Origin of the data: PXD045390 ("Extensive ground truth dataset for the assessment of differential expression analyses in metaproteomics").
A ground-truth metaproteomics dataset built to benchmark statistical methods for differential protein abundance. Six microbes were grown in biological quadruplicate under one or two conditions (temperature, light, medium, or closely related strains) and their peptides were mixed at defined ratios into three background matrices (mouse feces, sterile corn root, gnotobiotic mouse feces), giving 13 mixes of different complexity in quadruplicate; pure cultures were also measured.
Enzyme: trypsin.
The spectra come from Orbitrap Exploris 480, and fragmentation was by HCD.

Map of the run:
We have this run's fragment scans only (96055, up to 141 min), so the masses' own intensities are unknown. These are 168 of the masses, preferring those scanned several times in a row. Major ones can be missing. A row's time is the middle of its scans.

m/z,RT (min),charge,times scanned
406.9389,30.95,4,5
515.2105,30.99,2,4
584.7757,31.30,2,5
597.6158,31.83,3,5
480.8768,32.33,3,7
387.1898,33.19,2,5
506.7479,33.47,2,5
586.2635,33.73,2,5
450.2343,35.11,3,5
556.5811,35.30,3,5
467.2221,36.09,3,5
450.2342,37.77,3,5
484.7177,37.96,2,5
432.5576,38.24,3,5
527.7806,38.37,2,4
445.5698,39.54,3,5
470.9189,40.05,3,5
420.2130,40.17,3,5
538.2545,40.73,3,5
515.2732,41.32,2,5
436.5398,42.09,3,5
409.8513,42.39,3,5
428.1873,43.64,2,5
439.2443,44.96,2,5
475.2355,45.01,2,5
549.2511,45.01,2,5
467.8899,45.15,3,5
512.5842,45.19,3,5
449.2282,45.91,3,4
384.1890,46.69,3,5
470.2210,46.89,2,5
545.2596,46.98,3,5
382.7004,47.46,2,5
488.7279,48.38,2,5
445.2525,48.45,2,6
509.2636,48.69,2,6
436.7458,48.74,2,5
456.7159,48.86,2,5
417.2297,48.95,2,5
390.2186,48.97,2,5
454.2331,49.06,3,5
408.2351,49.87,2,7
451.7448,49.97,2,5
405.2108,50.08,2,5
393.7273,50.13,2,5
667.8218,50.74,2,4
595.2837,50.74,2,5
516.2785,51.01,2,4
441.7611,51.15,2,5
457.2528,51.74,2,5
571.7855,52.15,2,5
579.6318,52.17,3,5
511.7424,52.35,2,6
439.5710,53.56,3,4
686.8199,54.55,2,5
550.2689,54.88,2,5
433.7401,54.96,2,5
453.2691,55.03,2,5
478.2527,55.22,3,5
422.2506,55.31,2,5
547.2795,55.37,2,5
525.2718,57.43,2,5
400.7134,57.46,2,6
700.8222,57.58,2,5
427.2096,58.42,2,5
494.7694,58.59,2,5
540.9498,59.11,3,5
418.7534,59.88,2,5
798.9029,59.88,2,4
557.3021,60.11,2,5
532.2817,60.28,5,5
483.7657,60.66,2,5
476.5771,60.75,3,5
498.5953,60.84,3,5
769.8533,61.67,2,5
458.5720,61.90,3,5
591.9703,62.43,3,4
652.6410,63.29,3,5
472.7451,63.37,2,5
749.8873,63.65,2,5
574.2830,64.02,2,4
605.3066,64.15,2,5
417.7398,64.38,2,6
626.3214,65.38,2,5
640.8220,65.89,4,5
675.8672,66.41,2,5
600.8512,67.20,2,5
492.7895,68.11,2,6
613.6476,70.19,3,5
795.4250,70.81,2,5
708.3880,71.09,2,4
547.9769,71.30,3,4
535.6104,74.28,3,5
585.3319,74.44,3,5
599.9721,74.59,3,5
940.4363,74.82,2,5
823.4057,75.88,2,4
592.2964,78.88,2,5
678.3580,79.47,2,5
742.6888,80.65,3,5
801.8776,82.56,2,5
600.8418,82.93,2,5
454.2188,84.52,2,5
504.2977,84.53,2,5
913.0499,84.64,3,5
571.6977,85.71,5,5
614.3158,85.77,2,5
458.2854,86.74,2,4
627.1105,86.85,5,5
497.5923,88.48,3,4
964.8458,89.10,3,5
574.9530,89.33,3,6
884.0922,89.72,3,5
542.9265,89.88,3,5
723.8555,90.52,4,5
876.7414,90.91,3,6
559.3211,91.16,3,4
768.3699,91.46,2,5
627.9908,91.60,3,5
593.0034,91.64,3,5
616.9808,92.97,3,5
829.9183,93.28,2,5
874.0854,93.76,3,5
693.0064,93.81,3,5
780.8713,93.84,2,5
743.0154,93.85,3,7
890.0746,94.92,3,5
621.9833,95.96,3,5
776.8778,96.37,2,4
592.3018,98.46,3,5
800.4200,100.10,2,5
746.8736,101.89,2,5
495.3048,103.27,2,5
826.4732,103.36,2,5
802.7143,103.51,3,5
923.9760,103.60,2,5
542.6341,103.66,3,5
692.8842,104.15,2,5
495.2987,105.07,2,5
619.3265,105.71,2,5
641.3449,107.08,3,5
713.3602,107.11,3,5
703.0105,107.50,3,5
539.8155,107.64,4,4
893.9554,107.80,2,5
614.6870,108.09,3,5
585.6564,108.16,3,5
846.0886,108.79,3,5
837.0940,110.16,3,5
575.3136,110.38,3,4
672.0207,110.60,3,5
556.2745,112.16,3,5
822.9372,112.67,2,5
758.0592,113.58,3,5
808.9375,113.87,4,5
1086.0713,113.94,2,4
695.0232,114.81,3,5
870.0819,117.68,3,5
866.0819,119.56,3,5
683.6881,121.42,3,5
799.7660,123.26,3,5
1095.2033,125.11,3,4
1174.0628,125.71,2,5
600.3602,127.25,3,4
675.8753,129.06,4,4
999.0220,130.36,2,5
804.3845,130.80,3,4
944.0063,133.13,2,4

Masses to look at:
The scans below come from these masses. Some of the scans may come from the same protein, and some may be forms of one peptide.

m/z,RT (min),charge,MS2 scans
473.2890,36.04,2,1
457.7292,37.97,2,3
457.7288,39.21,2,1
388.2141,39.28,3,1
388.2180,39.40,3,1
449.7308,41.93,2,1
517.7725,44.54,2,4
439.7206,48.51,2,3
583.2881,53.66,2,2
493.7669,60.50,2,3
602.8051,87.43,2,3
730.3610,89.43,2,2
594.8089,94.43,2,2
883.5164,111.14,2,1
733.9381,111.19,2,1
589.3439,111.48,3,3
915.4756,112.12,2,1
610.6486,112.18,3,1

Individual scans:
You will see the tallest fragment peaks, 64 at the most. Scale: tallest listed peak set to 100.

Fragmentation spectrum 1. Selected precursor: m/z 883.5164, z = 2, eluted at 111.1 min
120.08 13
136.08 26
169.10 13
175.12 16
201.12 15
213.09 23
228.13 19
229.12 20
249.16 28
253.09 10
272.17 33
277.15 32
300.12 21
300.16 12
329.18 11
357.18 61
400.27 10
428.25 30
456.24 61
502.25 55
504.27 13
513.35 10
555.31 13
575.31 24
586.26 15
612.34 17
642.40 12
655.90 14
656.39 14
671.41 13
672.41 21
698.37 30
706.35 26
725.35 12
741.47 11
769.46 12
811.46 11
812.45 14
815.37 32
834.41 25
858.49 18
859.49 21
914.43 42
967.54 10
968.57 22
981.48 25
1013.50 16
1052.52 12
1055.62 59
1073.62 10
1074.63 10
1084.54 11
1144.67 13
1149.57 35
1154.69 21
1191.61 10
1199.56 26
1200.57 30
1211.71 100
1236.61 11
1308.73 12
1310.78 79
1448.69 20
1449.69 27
Rank 1: DLAGVVGVSNLVELKPR [firm, 99%]
Marked peaks:
- y1, 175.12
- a2, 201.12
- internal-AGV, 228.13
- b2, 229.12
- y2, 272.17
- b3, 300.16
- a4, 329.18
- b4, 357.18
- y3, 400.27
- a5, 428.25
- b5, 456.24
- y4, 513.35
- b6, 555.31
- b7, 612.34
- y5, 642.40
- y12^2, 655.90
- y12^2+i, 656.39
- y6, 741.47
- y15^2, 769.46
- y9, 1055.62
- y10, 1154.69
- y11, 1211.71
- y12, 1310.78
Likely also present: DHYGITQVVADPDSPAFQMAETVR/3 at m/z 883.08, with b2 253.09, b5 586.26, y6 706.35, b7 815.37, y7 834.41, b8 914.43, y8 981.48, b9 1013.50, y9 1052.52, b10 1084.54, y10 1149.57, b11 1199.56, y11 1236.61, y13 1448.69

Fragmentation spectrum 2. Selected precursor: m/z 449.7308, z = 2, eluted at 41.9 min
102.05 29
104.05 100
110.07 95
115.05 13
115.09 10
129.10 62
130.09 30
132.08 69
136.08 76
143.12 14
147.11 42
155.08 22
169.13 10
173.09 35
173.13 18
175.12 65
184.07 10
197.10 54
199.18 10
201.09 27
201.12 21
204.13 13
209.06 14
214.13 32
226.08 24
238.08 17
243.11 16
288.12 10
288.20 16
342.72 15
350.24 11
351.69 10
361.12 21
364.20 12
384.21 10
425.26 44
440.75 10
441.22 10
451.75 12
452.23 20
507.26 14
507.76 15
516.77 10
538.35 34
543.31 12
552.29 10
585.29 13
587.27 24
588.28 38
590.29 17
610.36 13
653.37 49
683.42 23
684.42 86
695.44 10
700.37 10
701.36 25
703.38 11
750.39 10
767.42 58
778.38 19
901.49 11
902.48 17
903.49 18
Rank 1: MNDIHLR [firm, 99%]
Marked peaks:
- imm(M), 104.05
- imm(H), 110.07
- y1, 175.12
- y2, 288.20
- b3, 361.12
- y6^2, 384.21
- y3, 425.26
- y4, 538.35
- y5, 653.37
- y6-NH3, 750.39
- y6, 767.42

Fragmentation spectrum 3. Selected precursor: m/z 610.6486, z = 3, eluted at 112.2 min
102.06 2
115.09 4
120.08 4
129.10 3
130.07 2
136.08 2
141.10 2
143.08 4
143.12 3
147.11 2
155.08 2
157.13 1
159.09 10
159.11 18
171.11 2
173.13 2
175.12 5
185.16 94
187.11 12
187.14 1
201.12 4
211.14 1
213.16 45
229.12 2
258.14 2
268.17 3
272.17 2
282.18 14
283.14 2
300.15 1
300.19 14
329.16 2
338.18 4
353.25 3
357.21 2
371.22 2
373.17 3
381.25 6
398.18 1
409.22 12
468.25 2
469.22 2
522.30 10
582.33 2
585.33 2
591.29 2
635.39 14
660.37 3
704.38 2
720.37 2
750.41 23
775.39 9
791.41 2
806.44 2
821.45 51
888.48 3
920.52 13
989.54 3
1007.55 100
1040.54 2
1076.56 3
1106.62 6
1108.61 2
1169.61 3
Rank 1: AAWSAPGISTLDDRLTVG [good, 90%]
Marked peaks:
- a2, 115.09
- b2, 143.08
- imm(W), 159.09
- y3-H2O, 258.14
- b3, 329.16
- y4-H2O, 371.22
- b4-H2O, 398.18
- b5-H2O, 469.22
- y6, 660.37
- y7, 775.39
- y8, 888.48
- y10, 1076.56
Likely also present: LVSVADLIAYR/2 at m/z 610.35, with b2 213.16, b3 300.19, y2 338.18, y3 409.22, y4 522.30, b6 585.33, y5 635.39, y6 750.41, y7 821.45, y8 920.52, y9 1007.55, y10 1106.62

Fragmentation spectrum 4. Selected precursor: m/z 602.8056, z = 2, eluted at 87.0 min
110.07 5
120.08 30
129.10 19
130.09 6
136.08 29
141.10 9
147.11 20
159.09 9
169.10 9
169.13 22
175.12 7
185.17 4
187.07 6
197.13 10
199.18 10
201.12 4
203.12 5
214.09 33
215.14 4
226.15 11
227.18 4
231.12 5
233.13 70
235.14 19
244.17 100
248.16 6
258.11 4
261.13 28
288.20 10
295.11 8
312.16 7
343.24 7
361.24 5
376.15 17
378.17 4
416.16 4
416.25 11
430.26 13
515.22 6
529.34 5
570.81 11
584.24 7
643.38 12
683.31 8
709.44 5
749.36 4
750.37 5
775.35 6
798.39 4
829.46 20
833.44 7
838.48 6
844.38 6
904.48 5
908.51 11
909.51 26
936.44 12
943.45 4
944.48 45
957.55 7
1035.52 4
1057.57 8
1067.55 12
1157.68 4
Rank 1: M[Oxidation]LDWNVSVPK [firm, 99%]
Marked peaks:
- y1-H2O, 129.10
- y1-NH3, 130.09
- y1, 147.11
- imm(W), 159.09
- b2-CH4SO, 197.13
- y2-H2O, 226.15
- a2, 233.13
- y2, 244.17
- b2, 261.13
- b3-CH4SO, 312.16
- y3, 343.24
- b3, 376.15
- y4, 430.26
- internal-DWNV, 515.22
- y5, 529.34
- precursor-CH4SO^2, 570.81
- y6, 643.38
- b6, 775.35
- y7, 829.46
- b7-H2O, 844.38
- b8-H2O, 943.45
- y8, 944.48
- y9, 1057.57

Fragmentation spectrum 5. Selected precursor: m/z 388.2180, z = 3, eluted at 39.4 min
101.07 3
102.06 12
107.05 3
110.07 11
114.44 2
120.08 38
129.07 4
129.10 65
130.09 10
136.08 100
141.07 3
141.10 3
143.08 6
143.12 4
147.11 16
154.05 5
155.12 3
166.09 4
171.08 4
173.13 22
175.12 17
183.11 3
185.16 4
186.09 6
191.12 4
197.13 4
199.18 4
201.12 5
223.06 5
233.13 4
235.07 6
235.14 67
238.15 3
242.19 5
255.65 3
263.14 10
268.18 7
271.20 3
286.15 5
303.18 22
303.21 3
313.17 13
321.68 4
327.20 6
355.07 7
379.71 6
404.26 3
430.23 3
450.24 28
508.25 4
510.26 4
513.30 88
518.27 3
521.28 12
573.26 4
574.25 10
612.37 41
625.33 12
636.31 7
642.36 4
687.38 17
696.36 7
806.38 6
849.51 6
Rank 1: KRIEDAFQR [firm, 99%]
Marked peaks:
- imm(Q), 101.07
- imm(E), 102.06
- imm(F), 120.08
- y1, 175.12
- b4-NH3^2, 255.65
- b2-NH3, 268.18
- y2-NH3, 286.15
- y2, 303.18
- b5-NH3^2, 313.17
- b5^2, 321.68
- y3, 450.24
- y4, 521.28
- b5-NH3, 625.33
- y5, 636.31
- b5, 642.36
- b6-NH3, 696.36

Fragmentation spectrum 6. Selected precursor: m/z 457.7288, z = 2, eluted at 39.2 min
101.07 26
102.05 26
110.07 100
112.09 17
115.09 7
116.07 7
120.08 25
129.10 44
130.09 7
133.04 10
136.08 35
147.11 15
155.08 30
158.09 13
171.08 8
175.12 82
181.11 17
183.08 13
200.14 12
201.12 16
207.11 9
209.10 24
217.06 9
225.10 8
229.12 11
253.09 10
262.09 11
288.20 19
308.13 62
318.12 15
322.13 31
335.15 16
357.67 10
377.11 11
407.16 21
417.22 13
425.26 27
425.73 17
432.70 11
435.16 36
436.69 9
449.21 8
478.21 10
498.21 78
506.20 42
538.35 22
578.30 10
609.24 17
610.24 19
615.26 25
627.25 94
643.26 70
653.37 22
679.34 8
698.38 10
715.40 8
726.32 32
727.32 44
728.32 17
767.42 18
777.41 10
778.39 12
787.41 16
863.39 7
Against scan 2, the neutral mass is about 16.00 Da heavier. Shared peaks include scan 2's y1, y2, y3, y4, y5 and y6. Moved by the same mass: scan 2's b3 to 377.11.
Rank 1: M[Oxidation]NDIHLR [firm, 99%]
Marked peaks:
- imm(H), 110.07
- imm(R-NH3), 112.09
- y1-NH3, 158.09
- y1, 175.12
- b2, 262.09
- y2, 288.20
- b3, 377.11
- y3, 425.26
- precursor-CH4SO^2, 425.73
- precursor-NH3^2, 449.21
- y4, 538.35
- b5-H2O, 609.24
- b5, 627.25
- y5, 653.37
- y6, 767.42

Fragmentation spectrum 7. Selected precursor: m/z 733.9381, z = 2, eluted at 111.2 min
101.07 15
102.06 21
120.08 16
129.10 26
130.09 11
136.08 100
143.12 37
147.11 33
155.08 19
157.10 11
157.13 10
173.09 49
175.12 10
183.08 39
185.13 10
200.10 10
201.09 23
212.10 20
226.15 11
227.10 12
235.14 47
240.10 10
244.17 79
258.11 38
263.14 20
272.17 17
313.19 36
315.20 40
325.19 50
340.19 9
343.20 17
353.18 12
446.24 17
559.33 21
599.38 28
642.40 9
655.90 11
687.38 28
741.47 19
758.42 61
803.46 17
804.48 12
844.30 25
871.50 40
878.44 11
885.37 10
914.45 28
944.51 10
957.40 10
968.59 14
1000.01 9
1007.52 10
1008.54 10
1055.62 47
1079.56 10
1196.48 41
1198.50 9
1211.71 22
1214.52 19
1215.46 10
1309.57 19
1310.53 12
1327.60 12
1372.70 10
Compared with scan 1, the neutral mass is about 299.16 Da lighter. Shared peaks include that scan's y1, y2, y5, y6, y9, y11 and y12^2. Shifted by that mass: scan 1's b7 to 313.19 (b4 here).
Rank 1: GVVGVSNLVELKPR [firm, 99%]
Marked peaks:
- imm(E), 102.06
- a2, 129.10
- b2, 157.10
- y1, 175.12
- y2, 272.17
- b4, 313.19
- y5, 642.40
- y12^2, 655.90
- y6, 741.47
- y8, 968.59
- y9, 1055.62
- y11, 1211.71

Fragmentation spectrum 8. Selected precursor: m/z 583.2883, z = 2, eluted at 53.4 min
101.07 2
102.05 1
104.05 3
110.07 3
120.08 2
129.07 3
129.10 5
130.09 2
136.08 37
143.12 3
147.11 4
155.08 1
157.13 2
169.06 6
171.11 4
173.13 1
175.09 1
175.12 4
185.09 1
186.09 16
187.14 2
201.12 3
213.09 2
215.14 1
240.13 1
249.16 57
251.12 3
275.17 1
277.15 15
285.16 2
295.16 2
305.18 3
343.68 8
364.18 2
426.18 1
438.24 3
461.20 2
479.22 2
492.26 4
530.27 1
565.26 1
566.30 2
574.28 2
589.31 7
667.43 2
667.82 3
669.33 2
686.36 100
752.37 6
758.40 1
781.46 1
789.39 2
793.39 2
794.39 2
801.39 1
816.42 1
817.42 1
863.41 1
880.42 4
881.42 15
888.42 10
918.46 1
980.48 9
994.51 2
Rank 1: GQVEWQYQK [firm, 99%]
Marked peaks:
- imm(Q), 101.07
- imm(E), 102.05
- y1-H2O, 129.10
- y1-NH3, 130.09
- imm(Y), 136.08
- y1, 147.11
- b2-NH3, 169.06
- b2, 186.09
- y2, 275.17
- b3, 285.16
- y3, 438.24
- y4, 566.30
- precursor-H2O^2, 574.28
- y5, 752.37
- y6-H2O, 863.41
- y6, 881.42
- y7, 980.48

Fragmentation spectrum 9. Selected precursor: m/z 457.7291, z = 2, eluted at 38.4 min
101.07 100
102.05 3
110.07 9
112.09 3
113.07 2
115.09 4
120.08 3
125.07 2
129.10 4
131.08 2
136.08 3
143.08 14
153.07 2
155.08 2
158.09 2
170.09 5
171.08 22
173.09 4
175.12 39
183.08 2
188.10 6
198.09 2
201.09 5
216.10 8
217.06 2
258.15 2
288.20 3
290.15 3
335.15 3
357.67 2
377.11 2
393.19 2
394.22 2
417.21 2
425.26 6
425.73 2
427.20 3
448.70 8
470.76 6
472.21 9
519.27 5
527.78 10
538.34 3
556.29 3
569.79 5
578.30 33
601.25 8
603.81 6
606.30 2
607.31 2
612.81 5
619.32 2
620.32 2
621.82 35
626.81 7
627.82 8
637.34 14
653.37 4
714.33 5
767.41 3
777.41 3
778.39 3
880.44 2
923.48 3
Same precursor as scan 6. The peaks in common include scan 6's b3, y1, y2, y3, y4, y5 and y6.
Rank 1: M[Oxidation]NDIHLR [good, 90%]
Marked peaks:
- imm(H), 110.07
- imm(R-NH3), 112.09
- y1-NH3, 158.09
- y1, 175.12
- b2-CH4SO, 198.09
- y2, 288.20
- b3, 377.11
- y3, 425.26
- precursor-CH4SO^2, 425.73
- y4, 538.34
- y5, 653.37
- y6, 767.41

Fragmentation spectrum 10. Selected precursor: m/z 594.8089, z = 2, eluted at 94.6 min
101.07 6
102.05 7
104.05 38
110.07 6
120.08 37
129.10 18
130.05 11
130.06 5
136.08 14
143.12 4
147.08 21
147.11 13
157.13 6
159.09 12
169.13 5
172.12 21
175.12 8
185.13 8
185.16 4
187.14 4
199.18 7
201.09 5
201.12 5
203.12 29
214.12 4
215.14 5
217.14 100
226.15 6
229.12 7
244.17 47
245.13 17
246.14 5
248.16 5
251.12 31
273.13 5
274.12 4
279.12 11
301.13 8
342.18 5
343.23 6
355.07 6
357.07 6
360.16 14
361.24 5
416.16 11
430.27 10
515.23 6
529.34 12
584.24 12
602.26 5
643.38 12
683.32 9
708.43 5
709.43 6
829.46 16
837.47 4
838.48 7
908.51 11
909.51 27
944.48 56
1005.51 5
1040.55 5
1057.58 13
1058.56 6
Compared with scan 4, the neutral mass is about 15.99 Da lighter. Recurring here: that scan's y2, y3, y4, y5, y6, y7, y8 and y9. Shifted by that mass: scan 4's b2 to 245.13, b3 to 360.16.
Rank 1: MLDWNVSVPK [firm, 99%]
Marked peaks:
- imm(M), 104.05
- y1-H2O, 129.10
- y1, 147.11
- imm(W), 159.09
- internal-LD-CO, 201.12
- internal-NV, 214.12
- a2, 217.14
- y2-H2O, 226.15
- internal-LD, 229.12
- y2, 244.17
- b2, 245.13
- y3, 343.23
- b3, 360.16
- internal-DWN, 416.16
- y4, 430.27
- internal-DWNV, 515.23
- y5, 529.34
- y6, 643.38
- y7, 829.46
- y8, 944.48
- y9-NH3, 1040.55
- y9, 1057.58
Likely also present: FMAEAYILTK/2 at m/z 593.81, with y2 248.16, b2 279.12, y3 361.24, y6 708.43, y7 837.47, y8 908.51

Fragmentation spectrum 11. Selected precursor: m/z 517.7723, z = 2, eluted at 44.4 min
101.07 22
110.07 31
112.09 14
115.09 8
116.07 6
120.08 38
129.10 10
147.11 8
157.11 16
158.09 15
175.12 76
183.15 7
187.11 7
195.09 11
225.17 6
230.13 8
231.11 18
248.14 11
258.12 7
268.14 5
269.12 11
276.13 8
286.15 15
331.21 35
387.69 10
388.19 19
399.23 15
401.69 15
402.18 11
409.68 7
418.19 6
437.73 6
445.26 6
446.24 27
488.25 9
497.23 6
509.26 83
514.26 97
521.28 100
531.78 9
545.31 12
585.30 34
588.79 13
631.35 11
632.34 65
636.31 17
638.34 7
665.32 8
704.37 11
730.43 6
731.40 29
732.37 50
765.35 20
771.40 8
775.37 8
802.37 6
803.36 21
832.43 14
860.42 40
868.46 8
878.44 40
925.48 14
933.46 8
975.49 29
Relative to scan 5, the neutral mass is about 128.10 Da lighter. Shared peaks include scan 5's y1, y4 and y5. Shifted by that mass: scan 5's b5 to 514.26 (b4 here).
Rank 1: RIEDAFQR [firm, 99%]
Marked peaks:
- imm(Q), 101.07
- imm(R-NH3), 112.09
- imm(F), 120.08
- y1-H2O, 157.11
- y1-NH3, 158.09
- y1, 175.12
- internal-FQ-CO, 248.14
- internal-FQ, 276.13
- y2-NH3, 286.15
- b3, 399.23
- b4-NH3, 497.23
- precursor-NH3^2, 509.26
- b4, 514.26
- y4, 521.28
- b5, 585.30
- y5, 636.31
- a6, 704.37
- b6, 732.37
- y6, 765.35
- a7, 832.43
- b7, 860.42
- y7, 878.44

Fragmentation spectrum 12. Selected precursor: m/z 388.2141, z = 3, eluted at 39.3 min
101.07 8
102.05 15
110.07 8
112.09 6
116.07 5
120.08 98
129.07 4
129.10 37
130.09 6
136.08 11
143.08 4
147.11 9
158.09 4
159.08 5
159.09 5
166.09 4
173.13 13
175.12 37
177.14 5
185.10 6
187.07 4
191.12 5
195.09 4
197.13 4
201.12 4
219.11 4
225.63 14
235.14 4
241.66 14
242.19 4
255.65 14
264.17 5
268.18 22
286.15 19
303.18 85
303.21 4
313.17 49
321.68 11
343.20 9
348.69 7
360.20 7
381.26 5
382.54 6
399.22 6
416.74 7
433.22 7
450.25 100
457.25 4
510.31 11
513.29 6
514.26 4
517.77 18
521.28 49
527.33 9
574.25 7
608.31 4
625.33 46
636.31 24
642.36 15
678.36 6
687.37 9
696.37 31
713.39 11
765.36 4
Same precursor as scan 5 and at about the same time. The peaks in common include that scan's b5, b5^2, y1, y2, y3, y4 and y5.
Rank 1: KRIEDAFQR [firm, 99%]
Marked peaks:
- imm(Q), 101.07
- imm(E), 102.05
- imm(R-NH3), 112.09
- imm(F), 120.08
- y1-NH3, 158.09
- internal-DA-CO, 159.08
- y1, 175.12
- internal-DA, 187.07
- internal-AF-CO, 191.12
- internal-AF, 219.11
- y3^2, 225.63
- b4-NH3^2, 255.65
- b4^2, 264.17
- b2-NH3, 268.18
- y2-NH3, 286.15
- y2, 303.18
- b5-NH3^2, 313.17
- b5^2, 321.68
- b6-NH3^2, 348.69
- b3-NH3, 381.26
- precursor-NH3^3, 382.54
- y3-NH3, 433.22
- y3, 450.25
- b4-NH3, 510.31
- internal-RIED, 514.26
- y8^2, 517.77
- y4, 521.28
- b4, 527.33
- b5-NH3, 625.33
- y5, 636.31
- b5, 642.36
- b6-NH3, 696.37
- b6, 713.39
- y6, 765.36

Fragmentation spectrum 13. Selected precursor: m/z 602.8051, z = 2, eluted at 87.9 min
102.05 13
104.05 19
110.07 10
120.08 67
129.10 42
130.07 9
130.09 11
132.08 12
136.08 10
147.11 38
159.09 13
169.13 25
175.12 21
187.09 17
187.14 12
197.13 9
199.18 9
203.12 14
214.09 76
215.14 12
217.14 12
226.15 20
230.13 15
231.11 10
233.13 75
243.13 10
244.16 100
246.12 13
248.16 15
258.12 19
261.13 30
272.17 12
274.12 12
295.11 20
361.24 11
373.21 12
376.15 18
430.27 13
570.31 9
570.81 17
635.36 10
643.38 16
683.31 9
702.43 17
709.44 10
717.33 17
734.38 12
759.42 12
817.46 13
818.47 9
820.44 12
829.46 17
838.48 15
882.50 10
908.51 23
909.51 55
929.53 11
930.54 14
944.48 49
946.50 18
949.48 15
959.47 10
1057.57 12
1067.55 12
The same precursor as scan 4. The peaks in common include that scan's b3, y1, y2, y4, y6, y7, y8 and y9.
Rank 1: M[Oxidation]LDWNVSVPK [firm, 99%]
Marked peaks:
- imm(M), 104.05
- y1-H2O, 129.10
- y1-NH3, 130.09
- y1, 147.11
- imm(W), 159.09
- b2-CH4SO, 197.13
- y2-H2O, 226.15
- a2, 233.13
- y2, 244.16
- b2, 261.13
- b3, 376.15
- y4, 430.27
- precursor-CH4SO^2, 570.81
- y6, 643.38
- y7, 829.46
- y8, 944.48
- y9, 1057.57

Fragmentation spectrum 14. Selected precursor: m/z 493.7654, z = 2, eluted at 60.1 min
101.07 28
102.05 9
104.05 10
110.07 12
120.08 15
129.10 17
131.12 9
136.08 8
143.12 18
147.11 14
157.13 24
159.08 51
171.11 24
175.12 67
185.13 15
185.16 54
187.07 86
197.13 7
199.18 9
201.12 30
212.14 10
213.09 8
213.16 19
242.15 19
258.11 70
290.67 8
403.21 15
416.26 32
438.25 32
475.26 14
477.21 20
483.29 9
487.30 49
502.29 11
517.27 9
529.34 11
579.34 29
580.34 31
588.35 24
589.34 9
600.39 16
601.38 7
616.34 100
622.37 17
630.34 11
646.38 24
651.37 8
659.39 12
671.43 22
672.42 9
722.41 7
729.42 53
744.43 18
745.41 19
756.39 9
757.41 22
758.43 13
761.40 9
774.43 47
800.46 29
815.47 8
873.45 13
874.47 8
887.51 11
Rank 1: DAALEAGAIR [firm, 99%]
Marked peaks:
- imm(E), 102.05
- a2, 159.08
- y1, 175.12
- b2, 187.07
- internal-GAI, 242.15
- b3, 258.11
- y4, 416.26
- y5, 487.30
- y6, 616.34
- y7, 729.42
- y8, 800.46

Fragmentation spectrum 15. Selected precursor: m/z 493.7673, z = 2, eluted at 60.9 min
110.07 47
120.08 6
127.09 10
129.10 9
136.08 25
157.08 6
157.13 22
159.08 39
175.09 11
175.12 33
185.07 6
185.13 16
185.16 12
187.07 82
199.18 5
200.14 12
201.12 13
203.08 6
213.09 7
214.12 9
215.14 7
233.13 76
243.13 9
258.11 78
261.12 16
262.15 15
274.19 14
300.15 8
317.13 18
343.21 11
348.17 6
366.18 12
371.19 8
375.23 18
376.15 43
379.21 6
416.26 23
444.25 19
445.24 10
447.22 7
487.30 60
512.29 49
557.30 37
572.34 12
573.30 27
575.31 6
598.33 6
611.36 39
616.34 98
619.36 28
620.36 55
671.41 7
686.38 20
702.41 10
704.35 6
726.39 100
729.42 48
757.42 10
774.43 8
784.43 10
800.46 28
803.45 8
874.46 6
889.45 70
The same precursor as scan 14. Recurring here: scan 14's b2, b3, y1, y4, y5, y6, y7 and y8.
Rank 1: DAALEAGAIR [firm, 99%]
Marked peaks:
- a2, 159.08
- y1, 175.12
- b2, 187.07
- b3, 258.11
- b4, 371.19
- y4, 416.26
- y5, 487.30
- y6-H2O, 598.33
- y6, 616.34
- y7, 729.42
- y8, 800.46

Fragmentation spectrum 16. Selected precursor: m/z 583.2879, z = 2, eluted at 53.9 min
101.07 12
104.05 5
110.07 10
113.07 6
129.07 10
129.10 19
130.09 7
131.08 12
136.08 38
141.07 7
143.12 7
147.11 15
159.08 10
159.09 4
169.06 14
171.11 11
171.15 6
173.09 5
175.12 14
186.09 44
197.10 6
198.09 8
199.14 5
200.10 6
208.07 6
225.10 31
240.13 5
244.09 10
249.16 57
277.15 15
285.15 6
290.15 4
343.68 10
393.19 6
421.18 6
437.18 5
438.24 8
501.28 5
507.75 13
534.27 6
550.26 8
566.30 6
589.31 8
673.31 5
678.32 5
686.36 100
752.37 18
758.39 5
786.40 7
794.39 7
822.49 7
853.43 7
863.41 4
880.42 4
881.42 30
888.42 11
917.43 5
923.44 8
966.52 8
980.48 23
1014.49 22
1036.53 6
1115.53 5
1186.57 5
The same precursor as scan 8. The peaks in common include that scan's b2, b3, y1, y3, y4, y5, y6 and y7.
Rank 1: GQVEWQYQK [firm, 99%]
Marked peaks:
- imm(Q), 101.07
- y1-H2O, 129.10
- y1-NH3, 130.09
- imm(Y), 136.08
- y1, 147.11
- imm(W), 159.09
- b2-NH3, 169.06
- b2, 186.09
- b3, 285.15
- y3, 438.24
- y4, 566.30
- y5, 752.37
- y6-H2O, 863.41
- y6, 881.42
- y7, 980.48

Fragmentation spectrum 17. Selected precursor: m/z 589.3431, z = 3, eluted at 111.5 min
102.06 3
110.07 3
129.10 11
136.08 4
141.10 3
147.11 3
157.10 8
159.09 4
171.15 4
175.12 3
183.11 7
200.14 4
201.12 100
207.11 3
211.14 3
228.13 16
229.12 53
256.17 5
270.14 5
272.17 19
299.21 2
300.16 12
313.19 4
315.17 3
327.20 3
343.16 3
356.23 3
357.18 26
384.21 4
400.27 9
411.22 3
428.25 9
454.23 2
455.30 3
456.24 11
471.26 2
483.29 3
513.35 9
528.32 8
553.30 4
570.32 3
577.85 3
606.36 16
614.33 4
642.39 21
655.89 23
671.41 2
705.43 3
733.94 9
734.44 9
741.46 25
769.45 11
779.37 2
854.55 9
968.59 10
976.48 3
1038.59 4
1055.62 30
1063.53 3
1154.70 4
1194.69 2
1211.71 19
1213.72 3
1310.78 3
Same neutral mass as scan 1, in a different charge state and at about the same time. Shared peaks include scan 1's y5, y6, y9, y10, y11, y12, y12^2 and y15^2.
Rank 1: DLAGVVGVSNLVELKPR [firm, 99%]
Marked peaks:
- imm(E), 102.06
- internal-GV-CO, 129.10
- internal-GV, 157.10
- y1, 175.12
- internal-NL-CO, 200.14
- a2, 201.12
- internal-NL, 228.13
- b2, 229.12
- internal-GVV, 256.17
- y2, 272.17
- b3, 300.16
- y5-NH3^2, 313.19
- internal-SNL, 315.17
- internal-NLV, 327.20
- b4, 357.18
- y3, 400.27
- a5, 428.25
- b5, 456.24
- y4, 513.35
- y9^2, 528.32
- y10^2, 577.85
- y11^2, 606.36
- y5, 642.39
- y12^2, 655.89
- y13^2, 705.43
- y14^2, 733.94
- y14^2+i, 734.44
- y6, 741.46
- y15^2, 769.45
- y7, 854.55
- y8, 968.59
- y9-NH3, 1038.59
- y9, 1055.62
- y10, 1154.70
- y11-NH3, 1194.69
- y11, 1211.71
- y12, 1310.78

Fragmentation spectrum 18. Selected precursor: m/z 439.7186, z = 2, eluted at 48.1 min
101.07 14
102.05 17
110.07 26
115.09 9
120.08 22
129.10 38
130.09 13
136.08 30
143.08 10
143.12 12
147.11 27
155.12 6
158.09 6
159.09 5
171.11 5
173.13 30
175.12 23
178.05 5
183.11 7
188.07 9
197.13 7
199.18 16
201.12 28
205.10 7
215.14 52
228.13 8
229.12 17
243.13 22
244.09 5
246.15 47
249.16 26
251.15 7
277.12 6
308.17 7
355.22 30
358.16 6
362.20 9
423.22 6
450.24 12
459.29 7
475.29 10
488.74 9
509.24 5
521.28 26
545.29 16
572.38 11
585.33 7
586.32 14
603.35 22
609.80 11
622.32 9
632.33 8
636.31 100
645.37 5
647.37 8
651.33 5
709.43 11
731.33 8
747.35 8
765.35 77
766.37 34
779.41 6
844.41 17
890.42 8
Relative to scan 11, this peptide measures about 156.11 Da lighter. Recurring here: that scan's y1, y4, y5 and y6. Shifted by that mass: that scan's b3 to 243.13 (b2 here), b4 to 358.16 (b3 here).
Rank 1: IEDAFQR [good, 90%]
Marked peaks:
- imm(Q), 101.07
- imm(E), 102.05
- imm(F), 120.08
- y1-NH3, 158.09
- y1, 175.12
- a2, 215.14
- b2, 243.13
- b3, 358.16
- y3, 450.24
- y4, 521.28
- y5, 636.31
- y6-H2O, 747.35
- y6, 765.35

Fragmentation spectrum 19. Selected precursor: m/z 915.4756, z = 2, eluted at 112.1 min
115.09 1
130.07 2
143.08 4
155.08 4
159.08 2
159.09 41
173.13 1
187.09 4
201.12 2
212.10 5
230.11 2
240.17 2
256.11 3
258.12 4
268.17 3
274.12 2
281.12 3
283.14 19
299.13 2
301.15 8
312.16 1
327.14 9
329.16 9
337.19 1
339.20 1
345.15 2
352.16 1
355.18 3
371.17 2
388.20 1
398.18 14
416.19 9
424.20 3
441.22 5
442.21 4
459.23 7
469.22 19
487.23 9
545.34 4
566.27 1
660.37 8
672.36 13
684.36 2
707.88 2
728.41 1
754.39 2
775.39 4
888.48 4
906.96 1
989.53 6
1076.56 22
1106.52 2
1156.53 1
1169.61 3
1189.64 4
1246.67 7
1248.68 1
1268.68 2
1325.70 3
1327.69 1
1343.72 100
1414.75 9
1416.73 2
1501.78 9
Same neutral mass as scan 3, at another charge and at about the same time. The peaks in common include scan 3's b2, b3, y6, y7, y8 and y10.
Rank 1: AAWSAPGISTLDDRLTVG [firm, 99%]
Marked peaks:
- a2, 115.09
- b2, 143.08
- internal-PG, 155.08
- internal-SA, 159.08
- imm(W), 159.09
- internal-IS-CO, 173.13
- internal-IS, 201.12
- internal-WS-H2O, 256.11
- internal-AW, 258.12
- internal-PGI, 268.17
- internal-WS, 274.12
- internal-AWS-H2O, 327.14
- b3, 329.16
- internal-APGI, 339.20
- internal-AWS, 345.15
- a4, 388.20
- b4-H2O, 398.18
- b4, 416.19
- a5, 459.23
- b5-H2O, 469.22
- b5, 487.23
- y5, 545.34
- b6-H2O, 566.27
- y6, 660.37
- y13^2, 672.36
- y14^2, 707.88
- b8, 754.39
- y7, 775.39
- y8, 888.48
- precursor-NH3^2, 906.96
- y9, 989.53
- y10, 1076.56
- y11, 1189.64
- y12, 1246.67
- y13-H2O, 1325.70
- y13, 1343.72
- y14, 1414.75
- y15, 1501.78

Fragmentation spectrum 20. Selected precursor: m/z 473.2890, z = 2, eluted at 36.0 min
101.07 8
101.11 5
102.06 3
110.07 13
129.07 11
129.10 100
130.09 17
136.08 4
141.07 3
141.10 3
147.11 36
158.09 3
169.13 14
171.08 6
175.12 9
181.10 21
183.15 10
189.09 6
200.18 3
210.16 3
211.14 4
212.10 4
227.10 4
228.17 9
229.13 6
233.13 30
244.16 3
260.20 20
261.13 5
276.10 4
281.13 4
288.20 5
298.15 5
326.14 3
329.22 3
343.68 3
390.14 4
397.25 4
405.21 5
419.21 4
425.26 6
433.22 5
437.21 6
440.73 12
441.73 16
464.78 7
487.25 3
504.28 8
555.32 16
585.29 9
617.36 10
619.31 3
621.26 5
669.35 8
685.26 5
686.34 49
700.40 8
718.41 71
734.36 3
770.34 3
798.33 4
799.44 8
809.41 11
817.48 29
Rank 1: KVTLSGNVK [firm, 99%]
Marked peaks:
- a1, 101.11
- y1-H2O, 129.10
- y1-NH3, 130.09
- y1, 147.11
- a2, 200.18
- b2-H2O, 210.16
- b2-NH3, 211.14
- b2, 228.17
- b3, 329.22
- precursor-NH3^2, 464.78
- y5, 504.28
- y6, 617.36
- b7, 700.40
- y7, 718.41
- y8, 817.48

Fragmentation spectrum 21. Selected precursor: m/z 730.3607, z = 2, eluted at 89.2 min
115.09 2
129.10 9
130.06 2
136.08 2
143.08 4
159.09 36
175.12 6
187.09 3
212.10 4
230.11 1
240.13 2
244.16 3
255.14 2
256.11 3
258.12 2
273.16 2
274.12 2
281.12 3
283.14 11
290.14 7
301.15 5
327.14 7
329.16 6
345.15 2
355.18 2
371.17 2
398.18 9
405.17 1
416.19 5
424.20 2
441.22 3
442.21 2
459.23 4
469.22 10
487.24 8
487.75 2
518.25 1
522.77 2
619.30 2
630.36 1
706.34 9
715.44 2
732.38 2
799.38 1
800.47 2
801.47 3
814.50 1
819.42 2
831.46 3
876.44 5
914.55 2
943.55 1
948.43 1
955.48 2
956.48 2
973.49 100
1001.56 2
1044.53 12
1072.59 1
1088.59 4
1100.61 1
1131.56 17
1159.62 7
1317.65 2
Relative to scan 3, the neutral mass is about 370.22 Da lighter. Recurring here: that scan's b2 and b3. Shifted by that mass: that scan's y6 to 290.14 (y2 here), y7 to 405.17 (y3 here), y8 to 518.25 (y4 here), y10 to 706.34 (y6 here).
Rank 1: AAWSAPGISTLDDR [firm, 99%]
Marked peaks:
- a2, 115.09
- b2, 143.08
- imm(W), 159.09
- y1, 175.12
- internal-WS-H2O, 256.11
- internal-AW, 258.12
- internal-WS, 274.12
- y2, 290.14
- internal-AWS-H2O, 327.14
- b3, 329.16
- internal-AWS, 345.15
- b4-H2O, 398.18
- y3, 405.17
- b4, 416.19
- internal-WSAP, 442.21
- b5-H2O, 469.22
- y4, 518.25
- y10^2, 522.77
- y5, 619.30
- y6, 706.34
- y7, 819.42
- y8, 876.44
- y9-H2O, 955.48
- y9, 973.49
- y10, 1044.53
- y11, 1131.56
- y12, 1317.65
Likely also present: STLSEEVATISVPK/2 at m/z 730.90, with y2 244.16, y7 715.44, y8 814.50, y10 1072.59, y11 1159.62

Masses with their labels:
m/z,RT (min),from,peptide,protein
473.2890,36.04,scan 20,KVTLSGNVK,Peptidoglycan binding protein (Q1MI38)
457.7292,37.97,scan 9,M[Oxidation]NDIHLR,Peptidoglycan binding protein (Q1MI38)
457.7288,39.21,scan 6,M[Oxidation]NDIHLR,Peptidoglycan binding protein (Q1MI38)
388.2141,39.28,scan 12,KRIEDAFQR,Peptidoglycan binding protein (Q1MI38)
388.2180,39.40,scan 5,KRIEDAFQR,Peptidoglycan binding protein (Q1MI38)
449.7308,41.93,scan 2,MNDIHLR,Peptidoglycan binding protein (Q1MI38)
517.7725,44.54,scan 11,RIEDAFQR,Peptidoglycan binding protein (Q1MI38)
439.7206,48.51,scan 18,IEDAFQR,Peptidoglycan binding protein (Q1MI38)
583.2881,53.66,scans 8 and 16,GQVEWQYQK,Peptidoglycan binding protein (Q1MI38)
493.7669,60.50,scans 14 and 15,DAALEAGAIR,Peptidoglycan binding protein (Q1MI38)
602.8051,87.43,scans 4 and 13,M[Oxidation]LDWNVSVPK,Peptidoglycan binding protein (Q1MI38)
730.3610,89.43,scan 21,AAWSAPGISTLDDR,Peptidoglycan binding protein (Q1MI38)
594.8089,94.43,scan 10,MLDWNVSVPK,Peptidoglycan binding protein (Q1MI38)
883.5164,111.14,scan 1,DLAGVVGVSNLVELKPR,Peptidoglycan binding protein (Q1MI38)
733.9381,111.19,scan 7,GVVGVSNLVELKPR,Peptidoglycan binding protein (Q1MI38)
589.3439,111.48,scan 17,DLAGVVGVSNLVELKPR,Peptidoglycan binding protein (Q1MI38)
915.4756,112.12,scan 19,AAWSAPGISTLDDRLTVG,Peptidoglycan binding protein (Q1MI38)
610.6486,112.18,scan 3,AAWSAPGISTLDDRLTVG,Peptidoglycan binding protein (Q1MI38)

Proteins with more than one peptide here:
- Scans 1, 2, 3, 4, 5, 6, 7, 8, 9, 10, 11, 12, 13, 14, 15, 16, 17, 18, 19, 20 and 21: 12 peptides of Peptidoglycan binding protein (RL1878, Q1MI38, Rhizobium johnstonii). These scans cover residues 1-7, 88-97, 113-121, 130-146, 154-172, 179-187 and 198-215 of its 215 residues.